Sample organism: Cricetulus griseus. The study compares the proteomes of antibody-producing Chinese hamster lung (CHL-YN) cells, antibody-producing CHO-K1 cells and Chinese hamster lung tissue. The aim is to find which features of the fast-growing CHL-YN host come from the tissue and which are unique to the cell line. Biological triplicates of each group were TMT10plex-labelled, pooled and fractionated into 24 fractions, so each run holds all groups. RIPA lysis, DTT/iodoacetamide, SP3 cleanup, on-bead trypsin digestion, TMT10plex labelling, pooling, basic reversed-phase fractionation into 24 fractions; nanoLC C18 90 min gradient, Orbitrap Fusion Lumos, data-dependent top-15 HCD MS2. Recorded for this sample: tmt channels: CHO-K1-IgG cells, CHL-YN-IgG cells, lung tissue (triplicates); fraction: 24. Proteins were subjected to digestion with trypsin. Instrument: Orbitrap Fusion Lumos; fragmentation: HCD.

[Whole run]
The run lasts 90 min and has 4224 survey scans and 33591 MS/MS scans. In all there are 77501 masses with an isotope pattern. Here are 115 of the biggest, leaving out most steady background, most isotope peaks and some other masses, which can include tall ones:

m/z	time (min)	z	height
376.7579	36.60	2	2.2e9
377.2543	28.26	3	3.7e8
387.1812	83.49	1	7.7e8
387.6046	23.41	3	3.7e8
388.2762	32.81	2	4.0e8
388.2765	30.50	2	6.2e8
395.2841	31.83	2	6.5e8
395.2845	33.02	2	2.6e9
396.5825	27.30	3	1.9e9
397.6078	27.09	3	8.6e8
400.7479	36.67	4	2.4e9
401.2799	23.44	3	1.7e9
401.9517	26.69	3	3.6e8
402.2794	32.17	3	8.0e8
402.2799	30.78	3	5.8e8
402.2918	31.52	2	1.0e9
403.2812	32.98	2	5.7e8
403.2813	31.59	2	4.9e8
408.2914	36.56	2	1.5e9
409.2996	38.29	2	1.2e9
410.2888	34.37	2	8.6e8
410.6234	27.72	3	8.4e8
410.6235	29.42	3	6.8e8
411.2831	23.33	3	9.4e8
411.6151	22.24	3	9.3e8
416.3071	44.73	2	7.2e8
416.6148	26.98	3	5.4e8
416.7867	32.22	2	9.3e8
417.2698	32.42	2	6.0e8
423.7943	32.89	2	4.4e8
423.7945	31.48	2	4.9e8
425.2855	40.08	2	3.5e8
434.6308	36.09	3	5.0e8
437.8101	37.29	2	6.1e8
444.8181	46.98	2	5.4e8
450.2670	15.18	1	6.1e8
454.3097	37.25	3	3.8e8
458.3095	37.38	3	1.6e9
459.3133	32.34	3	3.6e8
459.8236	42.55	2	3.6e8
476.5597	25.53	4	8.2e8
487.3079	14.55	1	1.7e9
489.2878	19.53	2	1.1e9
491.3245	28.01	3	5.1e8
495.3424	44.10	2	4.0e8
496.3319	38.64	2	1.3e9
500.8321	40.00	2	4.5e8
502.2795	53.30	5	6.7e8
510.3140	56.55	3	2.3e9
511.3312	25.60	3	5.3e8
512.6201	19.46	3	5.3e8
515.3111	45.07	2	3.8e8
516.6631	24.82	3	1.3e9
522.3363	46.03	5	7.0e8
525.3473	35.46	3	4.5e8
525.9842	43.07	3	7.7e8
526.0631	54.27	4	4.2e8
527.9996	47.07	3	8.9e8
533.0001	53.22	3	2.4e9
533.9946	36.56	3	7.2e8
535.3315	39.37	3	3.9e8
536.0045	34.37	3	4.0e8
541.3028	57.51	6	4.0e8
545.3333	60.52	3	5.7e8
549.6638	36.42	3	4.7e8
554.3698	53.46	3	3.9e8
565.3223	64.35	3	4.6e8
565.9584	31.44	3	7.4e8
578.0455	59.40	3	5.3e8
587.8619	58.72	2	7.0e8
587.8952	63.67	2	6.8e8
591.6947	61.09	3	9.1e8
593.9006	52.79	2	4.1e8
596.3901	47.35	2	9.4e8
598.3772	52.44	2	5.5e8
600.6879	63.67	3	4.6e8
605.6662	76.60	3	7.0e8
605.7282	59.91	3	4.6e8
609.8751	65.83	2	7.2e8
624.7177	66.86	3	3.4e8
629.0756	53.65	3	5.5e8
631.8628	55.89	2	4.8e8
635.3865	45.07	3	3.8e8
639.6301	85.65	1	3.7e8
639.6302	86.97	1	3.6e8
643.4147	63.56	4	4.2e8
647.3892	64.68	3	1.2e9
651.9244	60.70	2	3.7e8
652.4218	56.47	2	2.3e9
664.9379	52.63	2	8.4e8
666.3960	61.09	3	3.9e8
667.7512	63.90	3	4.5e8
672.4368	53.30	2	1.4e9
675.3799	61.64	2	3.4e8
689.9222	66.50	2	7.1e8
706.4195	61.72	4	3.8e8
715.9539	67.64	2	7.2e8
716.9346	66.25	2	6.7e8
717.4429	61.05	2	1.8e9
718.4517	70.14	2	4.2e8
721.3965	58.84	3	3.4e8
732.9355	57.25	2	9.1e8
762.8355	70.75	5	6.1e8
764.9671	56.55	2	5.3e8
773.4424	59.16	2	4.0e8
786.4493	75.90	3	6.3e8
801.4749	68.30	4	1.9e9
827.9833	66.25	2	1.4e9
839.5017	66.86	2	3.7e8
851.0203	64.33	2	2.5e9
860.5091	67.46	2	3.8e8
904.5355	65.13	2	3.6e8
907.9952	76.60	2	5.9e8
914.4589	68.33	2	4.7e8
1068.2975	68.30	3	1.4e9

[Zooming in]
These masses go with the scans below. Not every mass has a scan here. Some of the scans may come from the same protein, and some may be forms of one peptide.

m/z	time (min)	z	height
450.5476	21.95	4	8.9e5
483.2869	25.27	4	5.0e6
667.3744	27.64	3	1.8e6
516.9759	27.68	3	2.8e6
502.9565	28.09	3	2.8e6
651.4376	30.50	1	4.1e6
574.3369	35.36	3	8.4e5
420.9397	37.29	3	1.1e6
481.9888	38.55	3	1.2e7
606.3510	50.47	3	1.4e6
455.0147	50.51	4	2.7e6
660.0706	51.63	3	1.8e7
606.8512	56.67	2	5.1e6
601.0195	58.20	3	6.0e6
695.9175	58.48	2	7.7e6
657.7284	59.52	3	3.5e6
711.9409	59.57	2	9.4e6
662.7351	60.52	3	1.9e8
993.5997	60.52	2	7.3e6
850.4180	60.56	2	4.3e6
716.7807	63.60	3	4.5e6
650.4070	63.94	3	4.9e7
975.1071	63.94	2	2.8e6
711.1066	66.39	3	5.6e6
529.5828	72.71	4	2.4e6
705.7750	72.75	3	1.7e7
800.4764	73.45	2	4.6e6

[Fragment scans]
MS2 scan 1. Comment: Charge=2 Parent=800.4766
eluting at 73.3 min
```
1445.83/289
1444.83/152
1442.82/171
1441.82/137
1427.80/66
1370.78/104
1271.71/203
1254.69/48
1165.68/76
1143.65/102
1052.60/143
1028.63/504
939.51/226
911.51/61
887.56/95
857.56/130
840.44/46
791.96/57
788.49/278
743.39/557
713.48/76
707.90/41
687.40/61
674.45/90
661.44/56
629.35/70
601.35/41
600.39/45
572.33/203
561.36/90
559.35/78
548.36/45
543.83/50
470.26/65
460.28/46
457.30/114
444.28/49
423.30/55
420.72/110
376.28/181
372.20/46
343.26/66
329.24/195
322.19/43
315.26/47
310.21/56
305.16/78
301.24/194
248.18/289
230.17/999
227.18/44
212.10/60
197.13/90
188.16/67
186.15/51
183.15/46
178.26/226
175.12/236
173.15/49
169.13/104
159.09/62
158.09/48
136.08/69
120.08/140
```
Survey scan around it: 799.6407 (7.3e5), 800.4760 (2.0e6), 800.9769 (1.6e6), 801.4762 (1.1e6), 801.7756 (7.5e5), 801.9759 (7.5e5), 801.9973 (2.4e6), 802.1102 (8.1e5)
What each peak is:
mz,ion
175.12,y1
322.19,y2
548.36,y4
661.44,y5
857.56,y7
1028.63,y9
1143.65,y10
1271.71,y11
329.24,b1
457.30,b2
572.33,b3
629.35,b4
743.39,b5
840.44,b6
939.51,b7
1052.60,b8
1165.68,b9
158.09,y1-17
305.16,y2-17
1254.69,y11-17
301.24,a1
601.35,a4
911.51,a7
791.96,p-17^2+
169.13,int PV-28
197.13,int PV
212.10,int NP
227.18,int IL
310.21,int PVI
423.30,int PVIL
120.08,immonium F
230.17,cleaved tag
Interpretation: [TMT6plex]-VQDGNPVILLFR
Confidence in the match: near certain
Next best: none close
Source protein: Aladin (Aaas, G3HV48)

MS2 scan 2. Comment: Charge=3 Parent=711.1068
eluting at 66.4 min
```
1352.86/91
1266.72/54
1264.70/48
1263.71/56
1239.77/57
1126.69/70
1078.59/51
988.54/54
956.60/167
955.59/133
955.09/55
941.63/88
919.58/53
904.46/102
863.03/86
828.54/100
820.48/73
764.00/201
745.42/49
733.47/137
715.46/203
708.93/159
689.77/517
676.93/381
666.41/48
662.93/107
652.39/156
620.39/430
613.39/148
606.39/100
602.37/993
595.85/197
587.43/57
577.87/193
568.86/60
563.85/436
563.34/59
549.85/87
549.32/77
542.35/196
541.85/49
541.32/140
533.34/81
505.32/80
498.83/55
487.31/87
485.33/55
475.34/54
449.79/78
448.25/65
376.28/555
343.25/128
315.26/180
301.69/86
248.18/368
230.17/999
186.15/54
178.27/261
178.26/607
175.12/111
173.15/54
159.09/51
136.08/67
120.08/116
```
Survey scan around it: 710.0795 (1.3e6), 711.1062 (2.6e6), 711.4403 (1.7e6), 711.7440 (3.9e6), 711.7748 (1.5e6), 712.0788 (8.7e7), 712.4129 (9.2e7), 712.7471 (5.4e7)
What each peak is:
mz,ion
376.28,y1
505.32,y2
602.37,y3
301.69,y3^2+
715.46,y4
828.54,y5
941.63,y6
764.00,y9^2+
343.25,b1
595.85,b6^2+
652.39,b7^2+
708.93,b8^2+
487.31,y2-18
541.32,b3-64
1126.69,b6-64
1239.77,b7-64
1352.86,b8-64
315.26,a1
689.77,p-64^3+
230.17,cleaved tag
Interpretation: [TMT6plex]-LM[Oxidation]DK[TMT6plex]VELLLPEK[TMT6plex]
Confidence in the match: near certain
Next best: none close
Source protein: Mitochondrial pyruvate carrier (Mpc2, A0A9J7JRV3)

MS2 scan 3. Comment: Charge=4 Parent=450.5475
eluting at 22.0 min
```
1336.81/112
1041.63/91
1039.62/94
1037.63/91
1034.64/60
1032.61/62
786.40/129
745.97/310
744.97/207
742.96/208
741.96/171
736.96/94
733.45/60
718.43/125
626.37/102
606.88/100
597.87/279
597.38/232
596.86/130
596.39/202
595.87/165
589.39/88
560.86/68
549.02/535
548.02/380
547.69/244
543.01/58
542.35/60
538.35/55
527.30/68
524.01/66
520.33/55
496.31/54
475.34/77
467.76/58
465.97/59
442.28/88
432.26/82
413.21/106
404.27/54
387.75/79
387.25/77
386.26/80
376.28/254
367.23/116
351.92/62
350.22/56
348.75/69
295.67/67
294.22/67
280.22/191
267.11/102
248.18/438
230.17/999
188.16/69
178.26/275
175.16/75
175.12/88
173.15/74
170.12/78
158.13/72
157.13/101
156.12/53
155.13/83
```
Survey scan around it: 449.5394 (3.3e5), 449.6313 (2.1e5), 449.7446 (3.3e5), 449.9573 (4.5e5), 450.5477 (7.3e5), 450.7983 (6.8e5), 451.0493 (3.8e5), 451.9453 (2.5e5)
What each peak is:
mz,ion
376.28,y1
475.34,y2
589.39,y3
718.43,y4
538.35,y5^2+
606.88,y6^2+
294.22,b1^2+
404.27,b4^3+
442.28,b5^3+
597.87,y6-18^2+
597.38,b4-17^2+
230.17,cleaved tag
Interpretation: [TMT6plex]-K[TMT6plex]HK[TMT6plex]ENVK[TMT6plex]
Confidence in the match: near certain
Next best: none close
Source protein: U1 small nuclear ribonucleoprotein C (Snrpc, A0A8C2LUF4)

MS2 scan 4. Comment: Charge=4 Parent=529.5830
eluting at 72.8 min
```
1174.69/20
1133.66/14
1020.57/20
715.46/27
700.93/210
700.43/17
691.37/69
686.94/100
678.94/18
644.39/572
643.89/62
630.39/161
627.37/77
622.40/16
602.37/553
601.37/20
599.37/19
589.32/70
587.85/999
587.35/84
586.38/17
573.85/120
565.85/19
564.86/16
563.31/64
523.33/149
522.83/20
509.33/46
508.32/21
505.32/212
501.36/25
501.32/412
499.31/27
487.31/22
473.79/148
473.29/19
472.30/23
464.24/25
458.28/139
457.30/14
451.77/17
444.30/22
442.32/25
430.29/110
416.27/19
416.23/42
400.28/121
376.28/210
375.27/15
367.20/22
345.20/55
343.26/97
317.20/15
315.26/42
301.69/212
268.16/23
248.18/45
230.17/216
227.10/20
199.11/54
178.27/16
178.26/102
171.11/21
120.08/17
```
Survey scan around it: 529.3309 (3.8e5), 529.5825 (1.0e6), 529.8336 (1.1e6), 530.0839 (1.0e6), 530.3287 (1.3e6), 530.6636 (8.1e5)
Compared with scan 2, this peptide measures about 16.00 Da lighter. The peaks in common include that scan's b1, y1, y2, y3, y3^2+ and y4. Shifted by that mass, divided by the ion's charge: scan 2's b6^2+ to 587.85, b7^2+ to 644.39, b8^2+ to 700.93.
What each peak is:
mz,ion
376.28,y1
505.32,y2
602.37,y3
301.69,y3^2+
715.46,y4
343.26,b1
589.32,b3
473.79,b4^2+
523.33,b5^2+
1174.69,b6
587.85,b6^2+
644.39,b7^2+
700.93,b8^2+
487.31,y2-18
315.26,a1
199.11,int PE-28
227.10,int PE
473.29,int DK[TMT6plex]
586.38,int K[TMT6plex]VE
230.17,cleaved tag
Interpretation: [TMT6plex]-LMDK[TMT6plex]VELLLPEK[TMT6plex]
Confidence in the match: near certain
Next best: none close
Source protein: Mitochondrial pyruvate carrier (Mpc2, A0A9J7JRV3)

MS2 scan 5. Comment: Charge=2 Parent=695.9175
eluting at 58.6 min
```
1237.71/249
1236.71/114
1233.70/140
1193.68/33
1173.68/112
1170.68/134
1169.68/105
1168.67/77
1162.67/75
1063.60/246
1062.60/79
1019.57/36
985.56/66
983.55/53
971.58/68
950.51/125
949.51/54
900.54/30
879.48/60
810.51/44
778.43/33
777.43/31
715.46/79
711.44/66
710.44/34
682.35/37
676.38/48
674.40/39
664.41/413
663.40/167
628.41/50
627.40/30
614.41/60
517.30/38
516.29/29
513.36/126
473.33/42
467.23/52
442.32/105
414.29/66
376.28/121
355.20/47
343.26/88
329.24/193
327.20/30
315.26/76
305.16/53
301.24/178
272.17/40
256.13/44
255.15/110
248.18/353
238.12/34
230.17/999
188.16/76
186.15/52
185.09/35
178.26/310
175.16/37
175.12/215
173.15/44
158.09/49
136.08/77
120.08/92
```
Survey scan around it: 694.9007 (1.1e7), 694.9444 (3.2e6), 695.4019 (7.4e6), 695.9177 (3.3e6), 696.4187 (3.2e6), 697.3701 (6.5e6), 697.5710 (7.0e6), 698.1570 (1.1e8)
What each peak is:
mz,ion
175.12,y1
676.38,y6
777.43,y7
949.51,y9
1062.60,y10
329.24,b1
442.32,b2
513.36,b3
614.41,b4
715.46,b5
158.09,y1-17
305.16,y2-17
301.24,a1
238.12,int PSA-18
256.13,int PSA
355.20,int PSAV
120.08,immonium F
230.17,cleaved tag
Interpretation: [TMT6plex]-VLATTPSAVFR
Confidence in the match: near certain
Next best: none close
Source protein: Aladin (Aaas, G3HV48)

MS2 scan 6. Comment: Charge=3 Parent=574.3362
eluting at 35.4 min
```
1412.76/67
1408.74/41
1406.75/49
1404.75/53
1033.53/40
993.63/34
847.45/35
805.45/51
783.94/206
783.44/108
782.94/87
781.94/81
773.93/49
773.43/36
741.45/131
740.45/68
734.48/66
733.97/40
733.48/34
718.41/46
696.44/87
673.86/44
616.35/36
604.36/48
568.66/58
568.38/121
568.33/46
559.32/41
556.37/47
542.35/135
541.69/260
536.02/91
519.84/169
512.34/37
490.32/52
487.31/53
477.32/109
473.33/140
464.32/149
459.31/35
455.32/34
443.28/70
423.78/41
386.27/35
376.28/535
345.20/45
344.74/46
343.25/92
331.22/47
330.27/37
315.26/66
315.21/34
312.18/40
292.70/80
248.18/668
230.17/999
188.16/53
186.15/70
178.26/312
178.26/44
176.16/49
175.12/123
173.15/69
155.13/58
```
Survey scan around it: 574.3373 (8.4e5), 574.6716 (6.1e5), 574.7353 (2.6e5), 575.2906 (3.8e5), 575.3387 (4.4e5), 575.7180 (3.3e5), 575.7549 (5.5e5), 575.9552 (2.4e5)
What each peak is:
mz,ion
376.28,y1
490.32,y2
604.36,y3
718.41,y4
847.45,y5
1033.53,y6
331.22,b1
344.74,b2^2+
559.32,b5^2+
616.35,b6^2+
568.33,p-18^3+
568.66,p-17^3+
230.17,cleaved tag
Interpretation: [TMT6plex]-TK[TMT6plex]WENNNK[TMT6plex]
Confidence in the match: near certain
Next best: none close
Source protein: Gamma-taxilin (Txlng, A0A061HYT0)

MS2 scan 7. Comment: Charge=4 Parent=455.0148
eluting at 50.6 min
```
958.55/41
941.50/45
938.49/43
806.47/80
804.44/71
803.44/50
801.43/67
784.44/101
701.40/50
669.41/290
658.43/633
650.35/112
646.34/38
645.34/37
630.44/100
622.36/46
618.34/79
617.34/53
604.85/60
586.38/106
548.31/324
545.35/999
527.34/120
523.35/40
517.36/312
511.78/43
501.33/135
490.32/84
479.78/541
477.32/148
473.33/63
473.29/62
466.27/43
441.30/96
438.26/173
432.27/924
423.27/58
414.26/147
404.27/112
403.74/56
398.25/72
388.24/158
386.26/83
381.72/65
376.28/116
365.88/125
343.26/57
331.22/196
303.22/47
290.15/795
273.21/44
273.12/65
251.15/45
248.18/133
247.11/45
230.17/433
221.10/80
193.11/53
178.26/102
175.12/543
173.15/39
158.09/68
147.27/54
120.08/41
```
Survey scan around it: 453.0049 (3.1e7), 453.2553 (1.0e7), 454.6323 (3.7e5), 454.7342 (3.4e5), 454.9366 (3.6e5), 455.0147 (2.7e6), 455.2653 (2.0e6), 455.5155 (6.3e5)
What each peak is:
mz,ion
175.12,y1
290.15,y2
381.72,y4^2+
438.26,y5^2+
511.78,y6^2+
331.22,b1
432.27,b2
545.35,b3
658.43,b4
398.25,b5^2+
548.31,b10^3+
158.09,y1-17
273.12,y2-17
958.55,y6-64
479.78,y6-64^2+
414.26,b2-18
527.34,b3-18
303.22,a1
404.27,a2
517.36,a3
630.44,a4
251.15,int LH
473.29,int K[TMT6plex]D
586.38,int LK[TMT6plex]D
701.40,int LK[TMT6plex]DD
230.17,cleaved tag
Interpretation: [TMT6plex]-TTLLHM[Oxidation]LK[TMT6plex]DDR
Confidence in the match: near certain
Next best: none close
Source protein: small monomeric GTPase (Sar1a, A0A8C2M9W6)

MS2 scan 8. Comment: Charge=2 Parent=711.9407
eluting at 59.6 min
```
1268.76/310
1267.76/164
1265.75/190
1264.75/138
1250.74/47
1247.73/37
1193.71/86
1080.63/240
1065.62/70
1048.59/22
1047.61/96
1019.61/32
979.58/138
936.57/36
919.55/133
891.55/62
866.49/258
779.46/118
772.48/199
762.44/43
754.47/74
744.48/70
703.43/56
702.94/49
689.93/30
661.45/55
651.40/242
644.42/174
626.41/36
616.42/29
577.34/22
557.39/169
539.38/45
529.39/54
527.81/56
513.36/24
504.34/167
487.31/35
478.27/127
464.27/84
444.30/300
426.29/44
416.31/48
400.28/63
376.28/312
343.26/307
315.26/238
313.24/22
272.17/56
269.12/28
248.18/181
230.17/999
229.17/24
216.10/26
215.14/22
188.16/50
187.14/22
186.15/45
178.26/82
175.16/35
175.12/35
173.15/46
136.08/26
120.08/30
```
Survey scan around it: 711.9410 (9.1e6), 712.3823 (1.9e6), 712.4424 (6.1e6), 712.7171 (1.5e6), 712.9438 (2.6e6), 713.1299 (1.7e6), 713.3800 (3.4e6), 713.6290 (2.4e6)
What each peak is:
mz,ion
376.28,y1
504.34,y2
651.40,y3
779.46,y4
866.49,y5
979.58,y6
1080.63,y7
343.26,b1
444.30,b2
557.39,b3
644.42,b4
772.48,b5
919.55,b6
1047.61,b7
487.31,y2-17
762.44,y4-17
426.29,b2-18
539.38,b3-18
626.41,b4-18
754.47,b5-18
315.26,a1
416.31,a2
529.39,a3
616.42,a4
744.48,a5
891.55,a6
1019.61,a7
702.94,p-18^2+
703.43,p-17^2+
187.14,int TL-28
215.14,int TL
216.10,int SQ
120.08,immonium F
230.17,cleaved tag
Interpretation: [TMT6plex]-LTLSQFQK[TMT6plex]
Confidence in the match: near certain
Next best: none close
Source protein: Nuclear pore complex protein Nup93 (Nup93, A0A8C2MRW7)

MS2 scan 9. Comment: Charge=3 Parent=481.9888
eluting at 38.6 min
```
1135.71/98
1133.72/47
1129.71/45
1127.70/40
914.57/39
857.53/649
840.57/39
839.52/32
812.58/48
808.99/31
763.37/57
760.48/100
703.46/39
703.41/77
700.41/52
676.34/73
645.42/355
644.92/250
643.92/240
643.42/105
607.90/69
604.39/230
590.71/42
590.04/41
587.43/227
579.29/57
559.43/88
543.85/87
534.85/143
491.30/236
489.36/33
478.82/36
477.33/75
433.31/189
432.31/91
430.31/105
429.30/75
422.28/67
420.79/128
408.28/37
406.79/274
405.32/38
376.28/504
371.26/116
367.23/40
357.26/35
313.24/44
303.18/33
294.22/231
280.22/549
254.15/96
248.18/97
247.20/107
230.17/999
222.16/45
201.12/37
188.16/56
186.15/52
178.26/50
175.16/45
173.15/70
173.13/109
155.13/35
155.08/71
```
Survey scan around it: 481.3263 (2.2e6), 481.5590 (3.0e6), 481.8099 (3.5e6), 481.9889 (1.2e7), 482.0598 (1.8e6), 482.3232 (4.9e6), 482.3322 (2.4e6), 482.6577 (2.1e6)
What each peak is:
mz,ion
376.28,y1
491.30,y2
604.39,y3
703.46,y4
760.48,y5
857.53,y6
587.43,b1
294.22,b1^2+
371.26,b3^2+
840.57,b4
420.79,b4^2+
477.33,b5^2+
534.85,b6^2+
839.52,y6-18
559.43,a1
812.58,a4
254.15,int PGV
230.17,cleaved tag
Interpretation: [TMT6plex]-K[TMT6plex]PGVIDK[TMT6plex]
Confidence in the match: near certain
Next best: none close
Source protein: Nuclear pore complex protein Nup93 (Nup93, A0A8C2MRW7)

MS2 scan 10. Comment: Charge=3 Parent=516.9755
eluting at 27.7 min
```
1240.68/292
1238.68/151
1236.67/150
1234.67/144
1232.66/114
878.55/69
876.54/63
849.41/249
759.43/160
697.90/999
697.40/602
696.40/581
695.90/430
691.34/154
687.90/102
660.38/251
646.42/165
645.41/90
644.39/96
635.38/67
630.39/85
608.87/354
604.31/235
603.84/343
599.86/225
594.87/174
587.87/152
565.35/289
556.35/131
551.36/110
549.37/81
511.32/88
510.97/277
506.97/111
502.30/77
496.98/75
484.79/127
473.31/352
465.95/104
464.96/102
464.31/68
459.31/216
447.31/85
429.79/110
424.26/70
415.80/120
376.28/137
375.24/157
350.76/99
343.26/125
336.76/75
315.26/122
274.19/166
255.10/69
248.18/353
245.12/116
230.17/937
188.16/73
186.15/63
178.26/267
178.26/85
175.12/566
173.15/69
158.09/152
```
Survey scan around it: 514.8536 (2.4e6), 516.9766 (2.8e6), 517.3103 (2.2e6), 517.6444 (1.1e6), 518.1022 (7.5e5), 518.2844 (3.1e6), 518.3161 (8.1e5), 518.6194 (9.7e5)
What each peak is:
mz,ion
175.12,y1
604.31,y6
691.34,y7
849.41,y9
603.84,y10^2+
343.26,b1
350.76,b2^2+
429.79,b4^2+
473.31,b5^2+
565.35,b7^2+
608.87,b8^2+
644.39,b9^2+
158.09,y1-17
245.12,y2-17
464.31,b5-18^2+
556.35,b7-18^2+
599.86,b8-18^2+
635.38,b9-18^2+
315.26,a1
510.97,p-18^3+
230.17,cleaved tag
Interpretation: [TMT6plex]-LK[TMT6plex]GTSPSSASR
Confidence in the match: near certain
Next best: none close
Source protein: Nuclear pore complex protein Nup93 (Nup93, A0A8C2MRW7)

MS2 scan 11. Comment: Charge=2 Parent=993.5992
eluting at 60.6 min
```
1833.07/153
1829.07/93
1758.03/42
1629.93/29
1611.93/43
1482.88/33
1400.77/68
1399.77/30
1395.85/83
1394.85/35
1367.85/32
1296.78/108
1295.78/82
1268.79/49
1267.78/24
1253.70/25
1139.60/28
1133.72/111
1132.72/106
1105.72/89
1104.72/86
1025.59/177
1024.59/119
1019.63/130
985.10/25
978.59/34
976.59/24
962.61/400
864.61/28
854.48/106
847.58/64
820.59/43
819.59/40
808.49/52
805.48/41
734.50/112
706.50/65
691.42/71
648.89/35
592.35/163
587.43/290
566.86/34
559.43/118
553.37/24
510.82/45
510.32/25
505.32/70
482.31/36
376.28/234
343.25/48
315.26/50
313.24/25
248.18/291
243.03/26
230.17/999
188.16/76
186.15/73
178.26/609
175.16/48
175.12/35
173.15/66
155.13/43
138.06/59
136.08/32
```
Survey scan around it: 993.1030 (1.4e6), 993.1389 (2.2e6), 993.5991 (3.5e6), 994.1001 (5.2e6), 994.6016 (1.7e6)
What each peak is:
mz,ion
376.28,y1
505.32,y2
592.35,y3
691.42,y4
854.48,y5
1024.59,y7
1139.60,y8
1399.77,y10
587.43,b1
734.50,b2
847.58,b3
962.61,b4
1019.63,b5
510.32,b5^2+
1132.72,b6
566.86,b6^2+
1295.78,b7
1394.85,b8
559.43,a1
706.50,a2
819.59,a3
1104.72,a6
1267.78,a7
136.08,immonium Y
230.17,cleaved tag
1105.72,a6 13C
1133.72,b6 13C
1296.78,b7 13C
Interpretation: [TMT6plex]-K[TMT6plex]FLDGIYVSEK[TMT6plex]
Confidence in the match: near certain
Next best: none close
Source protein: Large ribosomal subunit protein uL6 (I79_002692, G3GY37)

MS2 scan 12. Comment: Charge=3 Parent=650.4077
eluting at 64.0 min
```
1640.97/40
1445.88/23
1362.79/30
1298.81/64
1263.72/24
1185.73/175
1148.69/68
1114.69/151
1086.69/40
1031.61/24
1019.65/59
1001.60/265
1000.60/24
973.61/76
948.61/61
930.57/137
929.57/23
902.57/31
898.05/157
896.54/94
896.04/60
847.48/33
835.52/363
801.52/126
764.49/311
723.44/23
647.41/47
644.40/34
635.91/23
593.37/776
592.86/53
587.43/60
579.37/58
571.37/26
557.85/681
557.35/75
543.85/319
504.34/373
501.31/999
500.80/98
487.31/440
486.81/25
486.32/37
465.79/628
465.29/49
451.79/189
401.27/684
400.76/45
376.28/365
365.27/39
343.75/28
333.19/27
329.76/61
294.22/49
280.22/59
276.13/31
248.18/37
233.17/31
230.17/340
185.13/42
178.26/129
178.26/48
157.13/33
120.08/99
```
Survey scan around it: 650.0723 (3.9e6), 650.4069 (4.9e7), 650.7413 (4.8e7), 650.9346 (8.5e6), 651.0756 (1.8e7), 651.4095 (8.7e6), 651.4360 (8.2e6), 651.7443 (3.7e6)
What each peak is:
mz,ion
376.28,y1
504.34,y2
764.49,y4
835.52,y5
948.61,y6
1019.65,y7
1148.69,y8
1263.72,y9
1362.79,y10
587.43,b1
294.22,b1^2+
343.75,b2^2+
801.52,b3
401.27,b3^2+
930.57,b4
465.79,b4^2+
1001.60,b5
501.31,b5^2+
1114.69,b6
557.85,b6^2+
1185.73,b7
593.37,b7^2+
1298.81,b8
1445.88,b9
723.44,b9^2+
486.32,y2-18
487.31,y2-17
902.57,a4
973.61,a5
1086.69,a6
644.40,p-18^3+
157.13,int AI-28
185.13,int AI
276.13,int FQ
120.08,immonium F
230.17,cleaved tag
Interpretation: [TMT6plex]-K[TMT6plex]VDEAIALFQK[TMT6plex]
Confidence in the match: near certain
Next best: none close
Source protein: Valine--tRNA ligase (Vars1, A0A8C2LJF8)

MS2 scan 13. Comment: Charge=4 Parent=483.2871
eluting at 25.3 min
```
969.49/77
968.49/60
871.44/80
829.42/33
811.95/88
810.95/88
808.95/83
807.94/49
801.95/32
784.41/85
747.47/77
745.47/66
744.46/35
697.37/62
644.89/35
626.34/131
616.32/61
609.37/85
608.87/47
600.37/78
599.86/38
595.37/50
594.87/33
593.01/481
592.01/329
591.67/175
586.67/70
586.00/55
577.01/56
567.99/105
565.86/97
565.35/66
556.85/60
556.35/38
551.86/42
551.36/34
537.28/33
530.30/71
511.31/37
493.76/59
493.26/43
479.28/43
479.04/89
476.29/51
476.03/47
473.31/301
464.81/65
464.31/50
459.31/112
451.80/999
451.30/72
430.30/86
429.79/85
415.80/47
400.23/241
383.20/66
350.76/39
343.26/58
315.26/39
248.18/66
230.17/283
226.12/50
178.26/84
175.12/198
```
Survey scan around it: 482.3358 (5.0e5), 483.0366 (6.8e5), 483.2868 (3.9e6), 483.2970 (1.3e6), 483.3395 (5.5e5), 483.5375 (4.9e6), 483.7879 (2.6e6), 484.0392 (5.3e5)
Against scan 10, this peptide measures about 381.21 Da heavier. The peaks in common include that scan's b1, b2^2+, b4^2+, b5^2+, b7^2+, b8^2+ and y1.
What each peak is:
mz,ion
175.12,y1
400.23,y3
493.26,y9^2+
343.26,b1
350.76,b2^2+
429.79,b4^2+
473.31,b5^2+
565.35,b7^2+
608.87,b8^2+
383.20,y3-17
626.34,y5-17
697.37,y6-17
784.41,y7-17
871.44,y8-17
968.49,y9-17
464.31,b5-18^2+
556.35,b7-18^2+
599.86,b8-18^2+
315.26,a1
479.04,p-17^4+
230.17,cleaved tag
430.30,b4^2+ 13C
479.28,p-17^4+ 13C
Interpretation: [TMT6plex]-LK[TMT6plex]GTSPSSASRPQR
Confidence in the match: near certain
Next best: none close
Source protein: Nuclear pore complex protein Nup93 (Nup93, A0A8C2MRW7)

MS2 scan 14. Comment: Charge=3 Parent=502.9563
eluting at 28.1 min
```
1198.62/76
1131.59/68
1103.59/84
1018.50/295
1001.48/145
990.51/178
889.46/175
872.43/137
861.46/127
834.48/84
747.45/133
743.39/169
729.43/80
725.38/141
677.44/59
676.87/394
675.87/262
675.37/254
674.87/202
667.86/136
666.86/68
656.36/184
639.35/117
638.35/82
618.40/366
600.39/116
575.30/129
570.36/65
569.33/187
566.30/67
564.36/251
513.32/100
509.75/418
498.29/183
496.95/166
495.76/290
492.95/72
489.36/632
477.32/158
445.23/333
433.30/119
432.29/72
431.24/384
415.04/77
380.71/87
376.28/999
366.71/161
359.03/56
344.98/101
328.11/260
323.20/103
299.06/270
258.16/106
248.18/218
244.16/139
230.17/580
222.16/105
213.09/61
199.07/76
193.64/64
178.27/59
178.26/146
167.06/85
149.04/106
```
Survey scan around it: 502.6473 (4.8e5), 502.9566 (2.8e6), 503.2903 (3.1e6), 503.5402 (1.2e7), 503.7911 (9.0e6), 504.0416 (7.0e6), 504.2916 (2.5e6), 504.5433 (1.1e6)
What each peak is:
mz,ion
376.28,y1
489.36,y2
618.40,y3
747.45,y4
834.48,y5
193.64,b1^2+
258.16,b2^2+
380.71,b5^2+
889.46,b6
445.23,b6^2+
1018.50,b7
509.75,b7^2+
1131.59,b8
566.30,b8^2+
600.39,y3-18
729.43,y4-18
1103.59,y8-18
498.29,b2-17
569.33,b3-17
656.36,b4-17
743.39,b5-17
872.43,b6-17
1001.48,b7-17
861.46,a6
990.51,a7
496.95,p-18^3+
230.17,cleaved tag
Interpretation: [TMT6plex]-REASSEELK[TMT6plex]
Confidence in the match: near certain
Next best: none close
Source protein: DnaJ homolog subfamily C member 11 (Dnajc11, A0A9J7FBL4)

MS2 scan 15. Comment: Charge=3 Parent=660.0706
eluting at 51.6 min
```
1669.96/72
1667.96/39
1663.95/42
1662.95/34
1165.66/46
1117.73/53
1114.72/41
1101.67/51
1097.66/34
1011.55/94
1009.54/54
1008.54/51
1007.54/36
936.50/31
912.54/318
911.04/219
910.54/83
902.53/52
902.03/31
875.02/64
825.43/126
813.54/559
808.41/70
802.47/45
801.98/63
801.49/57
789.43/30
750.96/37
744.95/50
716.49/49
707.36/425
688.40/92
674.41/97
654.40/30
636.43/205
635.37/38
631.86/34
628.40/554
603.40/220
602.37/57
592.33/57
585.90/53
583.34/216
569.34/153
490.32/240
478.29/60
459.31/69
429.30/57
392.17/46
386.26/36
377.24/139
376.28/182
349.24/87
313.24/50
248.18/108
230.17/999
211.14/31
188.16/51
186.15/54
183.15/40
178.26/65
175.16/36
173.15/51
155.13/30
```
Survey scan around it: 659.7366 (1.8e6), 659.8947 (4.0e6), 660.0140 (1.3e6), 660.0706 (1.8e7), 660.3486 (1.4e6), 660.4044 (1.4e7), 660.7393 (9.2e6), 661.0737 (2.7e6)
What each peak is:
mz,ion
376.28,y1
490.32,y2
603.40,y3
716.49,y4
813.54,y5
585.90,y6^2+
636.43,y7^2+
750.96,y9^2+
801.49,y10^2+
377.24,b1
478.29,b2
592.33,b3
707.36,b4
808.41,b5
1165.66,b6
583.34,b6^2+
631.86,b7^2+
688.40,b8^2+
744.95,b9^2+
349.24,a1
654.40,p-17^3+
183.15,int PI-28
211.14,int PI
459.31,int TK[TMT6plex]
230.17,cleaved tag
801.98,y10^2+ 13C
Interpretation: [TMT6plex]-FTNDTK[TMT6plex]PIINK[TMT6plex]
Confidence in the match: near certain
Next best: none close
Source protein: Nuclear pore complex protein Nup93 (Nup93, A0A8C2MRW7)

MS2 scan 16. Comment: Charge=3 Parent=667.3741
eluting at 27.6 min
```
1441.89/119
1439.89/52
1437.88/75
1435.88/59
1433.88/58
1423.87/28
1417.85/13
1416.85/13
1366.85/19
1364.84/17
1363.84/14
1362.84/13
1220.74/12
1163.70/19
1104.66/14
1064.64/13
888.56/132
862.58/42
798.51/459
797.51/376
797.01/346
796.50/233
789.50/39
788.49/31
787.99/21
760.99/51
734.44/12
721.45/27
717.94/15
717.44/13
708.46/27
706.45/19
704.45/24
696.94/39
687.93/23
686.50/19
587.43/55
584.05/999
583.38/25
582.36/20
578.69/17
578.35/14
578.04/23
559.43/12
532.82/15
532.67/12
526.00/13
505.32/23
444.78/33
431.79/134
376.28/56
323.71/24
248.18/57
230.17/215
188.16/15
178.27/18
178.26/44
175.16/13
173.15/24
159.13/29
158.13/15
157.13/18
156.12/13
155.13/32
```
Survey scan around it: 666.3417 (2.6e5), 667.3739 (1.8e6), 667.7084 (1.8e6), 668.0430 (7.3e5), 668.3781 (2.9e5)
What each peak is: nothing assigned
Interpretation: not identified

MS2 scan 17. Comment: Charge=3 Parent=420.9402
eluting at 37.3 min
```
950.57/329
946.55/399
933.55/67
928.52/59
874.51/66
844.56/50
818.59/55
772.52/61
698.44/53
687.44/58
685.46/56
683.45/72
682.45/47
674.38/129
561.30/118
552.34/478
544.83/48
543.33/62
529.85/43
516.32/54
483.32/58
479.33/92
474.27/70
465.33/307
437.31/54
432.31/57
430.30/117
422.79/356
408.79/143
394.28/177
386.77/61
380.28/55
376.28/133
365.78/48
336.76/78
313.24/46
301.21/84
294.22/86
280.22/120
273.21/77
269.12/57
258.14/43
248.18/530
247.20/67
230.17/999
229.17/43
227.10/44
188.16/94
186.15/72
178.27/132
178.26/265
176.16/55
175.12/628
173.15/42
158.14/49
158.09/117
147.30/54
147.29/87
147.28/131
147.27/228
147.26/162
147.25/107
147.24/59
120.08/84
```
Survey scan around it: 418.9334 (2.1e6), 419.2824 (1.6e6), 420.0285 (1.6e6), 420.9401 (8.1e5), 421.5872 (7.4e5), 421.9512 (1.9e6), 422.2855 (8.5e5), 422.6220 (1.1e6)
What each peak is:
mz,ion
175.12,y1
474.27,y4
561.30,y5
674.38,y6
294.22,b1^2+
394.28,b3^2+
844.56,b4
422.79,b4^2+
479.33,b5^2+
158.09,y1-17
258.14,int LSG
230.17,cleaved tag
Interpretation: [TMT6plex]-K[TMT6plex]LSGLER
Confidence in the match: very likely
Next best: none close
Source protein: Spectrin beta chain (Sptb, A0A8C2MLF1)

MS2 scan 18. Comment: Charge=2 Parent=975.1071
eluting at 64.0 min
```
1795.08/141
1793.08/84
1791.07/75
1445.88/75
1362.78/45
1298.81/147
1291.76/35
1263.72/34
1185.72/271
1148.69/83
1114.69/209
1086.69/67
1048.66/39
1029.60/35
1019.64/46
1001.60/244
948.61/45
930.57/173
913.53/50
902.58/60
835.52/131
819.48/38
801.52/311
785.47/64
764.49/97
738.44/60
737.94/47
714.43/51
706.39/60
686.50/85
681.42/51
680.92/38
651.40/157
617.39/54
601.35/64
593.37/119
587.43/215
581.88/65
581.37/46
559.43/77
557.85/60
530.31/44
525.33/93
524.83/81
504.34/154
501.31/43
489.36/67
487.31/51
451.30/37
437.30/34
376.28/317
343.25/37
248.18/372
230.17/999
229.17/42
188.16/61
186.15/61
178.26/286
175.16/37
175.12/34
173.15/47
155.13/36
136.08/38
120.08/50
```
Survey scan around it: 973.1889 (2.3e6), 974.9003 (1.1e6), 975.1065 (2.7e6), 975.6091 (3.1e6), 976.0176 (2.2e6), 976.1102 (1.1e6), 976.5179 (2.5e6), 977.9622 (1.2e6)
Same neutral mass as scan 12, at another charge and at about the same time. Shared peaks include that scan's y2, y4, y5, y6, y7, y8, y9 and y10.
What each peak is:
mz,ion
376.28,y1
504.34,y2
651.40,y3
764.49,y4
835.52,y5
948.61,y6
1019.64,y7
1148.69,y8
1263.72,y9
1362.78,y10
587.43,b1
686.50,b2
801.52,b3
930.57,b4
1001.60,b5
501.31,b5^2+
1114.69,b6
557.85,b6^2+
1185.72,b7
593.37,b7^2+
1298.81,b8
1445.88,b9
487.31,y2-17
714.43,b9-18^2+
559.43,a1
902.58,a4
1086.69,a6
120.08,immonium F
230.17,cleaved tag
Interpretation: [TMT6plex]-K[TMT6plex]VDEAIALFQK[TMT6plex]
Confidence in the match: near certain
Next best: none close
Source protein: Valine--tRNA ligase (Vars1, A0A8C2LJF8)

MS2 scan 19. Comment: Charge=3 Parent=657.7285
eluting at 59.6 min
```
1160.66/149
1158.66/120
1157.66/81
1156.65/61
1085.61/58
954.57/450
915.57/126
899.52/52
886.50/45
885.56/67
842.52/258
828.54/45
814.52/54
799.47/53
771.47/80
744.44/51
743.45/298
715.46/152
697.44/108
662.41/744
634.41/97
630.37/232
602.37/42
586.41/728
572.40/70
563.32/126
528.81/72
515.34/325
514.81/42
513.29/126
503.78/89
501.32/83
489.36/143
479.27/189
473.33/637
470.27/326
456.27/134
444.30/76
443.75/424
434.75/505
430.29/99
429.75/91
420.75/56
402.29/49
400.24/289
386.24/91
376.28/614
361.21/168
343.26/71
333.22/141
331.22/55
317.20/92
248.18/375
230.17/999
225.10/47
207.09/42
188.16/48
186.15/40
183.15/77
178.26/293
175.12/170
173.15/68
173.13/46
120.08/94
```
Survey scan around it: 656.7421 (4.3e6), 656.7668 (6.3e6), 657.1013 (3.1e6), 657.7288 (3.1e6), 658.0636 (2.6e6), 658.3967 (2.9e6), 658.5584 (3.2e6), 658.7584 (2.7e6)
What each peak is:
mz,ion
376.28,y1
489.36,y2
586.41,y3
715.46,y4
828.54,y5
915.57,y6
331.22,b1
444.30,b2
515.34,b3
662.41,b4
799.47,b5
400.24,b5^2+
886.50,b6
443.75,b6^2+
479.27,b7^2+
528.81,b8^2+
697.44,y4-18
434.75,b6-18^2+
470.27,b7-18^2+
563.32,b9-18^2+
634.41,a4
771.47,a5
207.09,int HS-18
225.10,int HS
120.08,immonium F
230.17,cleaved tag
Interpretation: [TMT6plex]-TIAFHSAVSLEPIK[TMT6plex]
Confidence in the match: near certain
Next best: none close
Source protein: Serine-threonine kinase receptor-associated protein (Strap, A0A8C2LHH8)

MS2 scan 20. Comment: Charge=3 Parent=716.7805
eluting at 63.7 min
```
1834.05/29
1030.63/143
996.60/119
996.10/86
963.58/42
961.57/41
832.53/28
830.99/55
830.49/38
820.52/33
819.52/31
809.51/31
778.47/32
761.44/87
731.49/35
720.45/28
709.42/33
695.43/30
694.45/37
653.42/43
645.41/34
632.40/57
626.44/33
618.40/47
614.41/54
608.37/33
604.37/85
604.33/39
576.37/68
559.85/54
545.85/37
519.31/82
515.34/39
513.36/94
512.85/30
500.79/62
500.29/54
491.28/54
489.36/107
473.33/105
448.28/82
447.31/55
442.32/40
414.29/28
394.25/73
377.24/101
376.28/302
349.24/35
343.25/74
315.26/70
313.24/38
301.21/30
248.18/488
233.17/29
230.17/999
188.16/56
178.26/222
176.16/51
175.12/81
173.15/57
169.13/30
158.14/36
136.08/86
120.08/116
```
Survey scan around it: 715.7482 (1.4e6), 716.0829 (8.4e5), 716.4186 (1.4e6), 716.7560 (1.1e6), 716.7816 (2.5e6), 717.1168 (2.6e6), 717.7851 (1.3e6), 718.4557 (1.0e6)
What each peak is:
mz,ion
376.28,y1
489.36,y2
618.40,y3
731.49,y4
832.53,y5
1030.63,y7
694.45,y8^2+
377.24,b1
448.28,b2
519.31,b3
632.40,b4
761.44,b5
559.85,b6^2+
608.37,b7^2+
709.42,b9^2+
830.49,b11^2+
349.24,a1
120.08,immonium F
230.17,cleaved tag
830.99,b11^2+ 13C
Interpretation: [TMT6plex]-FAALEK[TMT6plex]PTTLELK[TMT6plex]
Confidence in the match: near certain
Next best: none close
Source protein: Spectrin beta chain (Sptb, A0A8C2MLF1)

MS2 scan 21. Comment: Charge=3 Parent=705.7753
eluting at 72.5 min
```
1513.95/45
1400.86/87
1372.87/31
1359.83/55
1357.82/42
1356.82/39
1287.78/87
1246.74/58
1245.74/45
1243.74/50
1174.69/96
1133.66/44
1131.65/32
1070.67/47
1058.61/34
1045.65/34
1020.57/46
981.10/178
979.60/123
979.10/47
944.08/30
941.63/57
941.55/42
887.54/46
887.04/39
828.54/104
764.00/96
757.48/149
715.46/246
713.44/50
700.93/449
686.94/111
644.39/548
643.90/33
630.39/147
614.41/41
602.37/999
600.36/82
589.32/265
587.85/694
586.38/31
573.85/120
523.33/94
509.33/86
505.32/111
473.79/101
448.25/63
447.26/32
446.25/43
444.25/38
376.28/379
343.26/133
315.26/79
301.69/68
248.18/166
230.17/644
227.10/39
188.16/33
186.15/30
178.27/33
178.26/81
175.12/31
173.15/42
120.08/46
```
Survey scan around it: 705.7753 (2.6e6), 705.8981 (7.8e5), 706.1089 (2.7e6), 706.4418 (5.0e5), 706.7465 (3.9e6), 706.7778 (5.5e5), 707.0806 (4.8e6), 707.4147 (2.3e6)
The same neutral mass as scan 4, at another charge and at about the same time. Shared peaks include scan 4's b6^2+, b7^2+, b8^2+, y1, y2, y3, y3^2+ and y4.
What each peak is:
mz,ion
376.28,y1
505.32,y2
602.37,y3
301.69,y3^2+
715.46,y4
828.54,y5
941.63,y6
1070.67,y7
764.00,y9^2+
887.04,y11^2+
343.26,b1
589.32,b3
473.79,b4^2+
1045.65,b5
523.33,b5^2+
1174.69,b6
587.85,b6^2+
1287.78,b7
644.39,b7^2+
1400.86,b8
700.93,b8^2+
1513.95,b9
757.48,b9^2+
315.26,a1
1372.87,a8
227.10,int PE
586.38,int K[TMT6plex]VE
230.17,cleaved tag
887.54,y11^2+ 13C
Interpretation: [TMT6plex]-LMDK[TMT6plex]VELLLPEK[TMT6plex]
Confidence in the match: near certain
Next best: none close
Source protein: Mitochondrial pyruvate carrier (Mpc2, A0A9J7JRV3)

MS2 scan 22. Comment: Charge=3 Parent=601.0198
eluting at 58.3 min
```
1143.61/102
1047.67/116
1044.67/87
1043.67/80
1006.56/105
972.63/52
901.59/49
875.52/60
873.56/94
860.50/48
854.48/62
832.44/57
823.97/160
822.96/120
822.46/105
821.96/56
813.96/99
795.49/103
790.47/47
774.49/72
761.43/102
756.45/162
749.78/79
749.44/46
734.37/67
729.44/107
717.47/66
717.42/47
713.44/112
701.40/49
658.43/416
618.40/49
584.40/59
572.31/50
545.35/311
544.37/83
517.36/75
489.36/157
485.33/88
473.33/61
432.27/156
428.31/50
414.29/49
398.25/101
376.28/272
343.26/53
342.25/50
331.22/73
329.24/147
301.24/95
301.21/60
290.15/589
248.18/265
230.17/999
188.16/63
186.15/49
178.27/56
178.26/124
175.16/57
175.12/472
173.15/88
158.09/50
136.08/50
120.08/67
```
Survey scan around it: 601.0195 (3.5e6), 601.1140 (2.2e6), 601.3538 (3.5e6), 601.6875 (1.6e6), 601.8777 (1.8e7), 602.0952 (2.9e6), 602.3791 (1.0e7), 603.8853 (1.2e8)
Against scan 7, this peptide measures about 15.99 Da lighter. Shared peaks include scan 7's b1, b2, b3, b4, b5^2+, y1 and y2.
What each peak is:
mz,ion
175.12,y1
290.15,y2
875.52,y5
1006.56,y6
1143.61,y7
572.31,y7^2+
331.22,b1
432.27,b2
545.35,b3
658.43,b4
795.49,b5
398.25,b5^2+
756.45,b9^2+
813.96,b10^2+
158.09,y1-17
517.36,a3
701.40,int LK[TMT6plex]DD
717.42,int MLK[TMT6plex]D
230.17,cleaved tag
Interpretation: [TMT6plex]-TTLLHMLK[TMT6plex]DDR
Confidence in the match: near certain
Next best: none close
Source protein: small monomeric GTPase (Sar1a, A0A8C2M9W6)

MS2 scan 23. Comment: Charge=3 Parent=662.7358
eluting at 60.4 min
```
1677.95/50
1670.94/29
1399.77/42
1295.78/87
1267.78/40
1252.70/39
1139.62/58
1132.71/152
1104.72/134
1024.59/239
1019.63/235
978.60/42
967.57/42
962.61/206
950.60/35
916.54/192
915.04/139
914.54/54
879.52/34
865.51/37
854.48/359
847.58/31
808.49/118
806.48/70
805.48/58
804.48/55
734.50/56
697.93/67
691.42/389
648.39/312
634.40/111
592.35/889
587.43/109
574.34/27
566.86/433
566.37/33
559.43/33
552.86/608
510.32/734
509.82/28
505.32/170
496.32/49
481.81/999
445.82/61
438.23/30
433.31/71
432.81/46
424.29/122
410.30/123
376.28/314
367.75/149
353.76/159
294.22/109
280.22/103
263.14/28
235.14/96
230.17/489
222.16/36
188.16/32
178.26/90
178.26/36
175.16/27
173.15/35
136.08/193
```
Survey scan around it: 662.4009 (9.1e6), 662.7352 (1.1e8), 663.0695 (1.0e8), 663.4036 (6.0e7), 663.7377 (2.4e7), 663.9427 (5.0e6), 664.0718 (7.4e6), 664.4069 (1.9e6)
The same neutral mass as scan 11, in a different charge state and at about the same time. Shared peaks include scan 11's y1, y2, y3, y4, y5, y7, y8 and y10.
What each peak is:
mz,ion
376.28,y1
505.32,y2
592.35,y3
691.42,y4
854.48,y5
967.57,y6
1024.59,y7
1139.62,y8
1252.70,y9
1399.77,y10
587.43,b1
294.22,b1^2+
734.50,b2
367.75,b2^2+
847.58,b3
424.29,b3^2+
962.61,b4
481.81,b4^2+
1019.63,b5
510.32,b5^2+
1132.71,b6
566.86,b6^2+
1295.78,b7
648.39,b7^2+
697.93,b8^2+
574.34,y3-18
559.43,a1
1104.72,a6
1267.78,a7
235.14,int YV-28
263.14,int YV
136.08,immonium Y
230.17,cleaved tag
Interpretation: [TMT6plex]-K[TMT6plex]FLDGIYVSEK[TMT6plex]
Confidence in the match: near certain
Next best: none close
Source protein: Large ribosomal subunit protein uL6 (I79_002692, G3GY37)

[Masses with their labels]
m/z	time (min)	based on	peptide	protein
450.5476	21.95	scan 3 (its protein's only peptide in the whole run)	[TMT6plex]-K[TMT6plex]HK[TMT6plex]ENVK[TMT6plex]	Snrpc (rests on one peptide)
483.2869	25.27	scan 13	[TMT6plex]-LK[TMT6plex]GTSPSSASRPQR	Nup93
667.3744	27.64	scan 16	unlabelled	-
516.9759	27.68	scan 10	[TMT6plex]-LK[TMT6plex]GTSPSSASR	Nup93
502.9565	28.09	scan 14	[TMT6plex]-REASSEELK[TMT6plex]	Dnajc11
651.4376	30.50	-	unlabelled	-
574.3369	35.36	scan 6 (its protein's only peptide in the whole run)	[TMT6plex]-TK[TMT6plex]WENNNK[TMT6plex]	Txlng (rests on one peptide)
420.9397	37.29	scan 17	[TMT6plex]-K[TMT6plex]LSGLER	Sptb
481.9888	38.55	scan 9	[TMT6plex]-K[TMT6plex]PGVIDK[TMT6plex]	Nup93
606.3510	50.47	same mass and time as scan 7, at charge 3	[TMT6plex]-TTLLHM[Oxidation]LK[TMT6plex]DDR	Sar1a
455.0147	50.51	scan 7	[TMT6plex]-TTLLHM[Oxidation]LK[TMT6plex]DDR	Sar1a
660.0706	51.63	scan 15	[TMT6plex]-FTNDTK[TMT6plex]PIINK[TMT6plex]	Nup93
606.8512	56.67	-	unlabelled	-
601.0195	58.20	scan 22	[TMT6plex]-TTLLHMLK[TMT6plex]DDR	Sar1a
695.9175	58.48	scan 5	[TMT6plex]-VLATTPSAVFR	Aaas
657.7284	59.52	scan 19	[TMT6plex]-TIAFHSAVSLEPIK[TMT6plex]	Strap
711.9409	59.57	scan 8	[TMT6plex]-LTLSQFQK[TMT6plex]	Nup93
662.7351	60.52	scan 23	[TMT6plex]-K[TMT6plex]FLDGIYVSEK[TMT6plex]	Large ribosomal subunit protein uL6 (G3GY37)
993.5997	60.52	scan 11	[TMT6plex]-K[TMT6plex]FLDGIYVSEK[TMT6plex]	Large ribosomal subunit protein uL6 (G3GY37)
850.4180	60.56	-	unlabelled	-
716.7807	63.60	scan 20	[TMT6plex]-FAALEK[TMT6plex]PTTLELK[TMT6plex]	Sptb
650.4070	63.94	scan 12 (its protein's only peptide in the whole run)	[TMT6plex]-K[TMT6plex]VDEAIALFQK[TMT6plex]	Vars1 (rests on one peptide)
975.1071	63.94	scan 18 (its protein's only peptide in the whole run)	[TMT6plex]-K[TMT6plex]VDEAIALFQK[TMT6plex]	Vars1 (rests on one peptide)
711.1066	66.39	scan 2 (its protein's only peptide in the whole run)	[TMT6plex]-LM[Oxidation]DK[TMT6plex]VELLLPEK[TMT6plex]	Mpc2 (rests on one peptide)
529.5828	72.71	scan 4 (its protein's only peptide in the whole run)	[TMT6plex]-LMDK[TMT6plex]VELLLPEK[TMT6plex]	Mpc2 (rests on one peptide)
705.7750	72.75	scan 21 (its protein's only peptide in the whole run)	[TMT6plex]-LMDK[TMT6plex]VELLLPEK[TMT6plex]	Mpc2 (rests on one peptide)
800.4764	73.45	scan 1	[TMT6plex]-VQDGNPVILLFR	Aaas

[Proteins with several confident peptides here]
- Scans 1 and 5: 2 peptides of Aladin (Aaas, G3HV48). These scans cover residues 302-312 and 421-432 of its 546 residues.
- Scans 8, 9, 10, 13 and 15: 5 peptides of Nuclear pore complex protein Nup93 (Nup93, A0A8C2MRW7). These scans cover residues 435-442, 594-611 and 763-776 of its 819 residues.
- Scans 17 and 20: 2 peptides of Spectrin beta chain (Sptb, A0A8C2MLF1). These scans cover residues 996-1002 and 2065-2077 of its 2329 residues.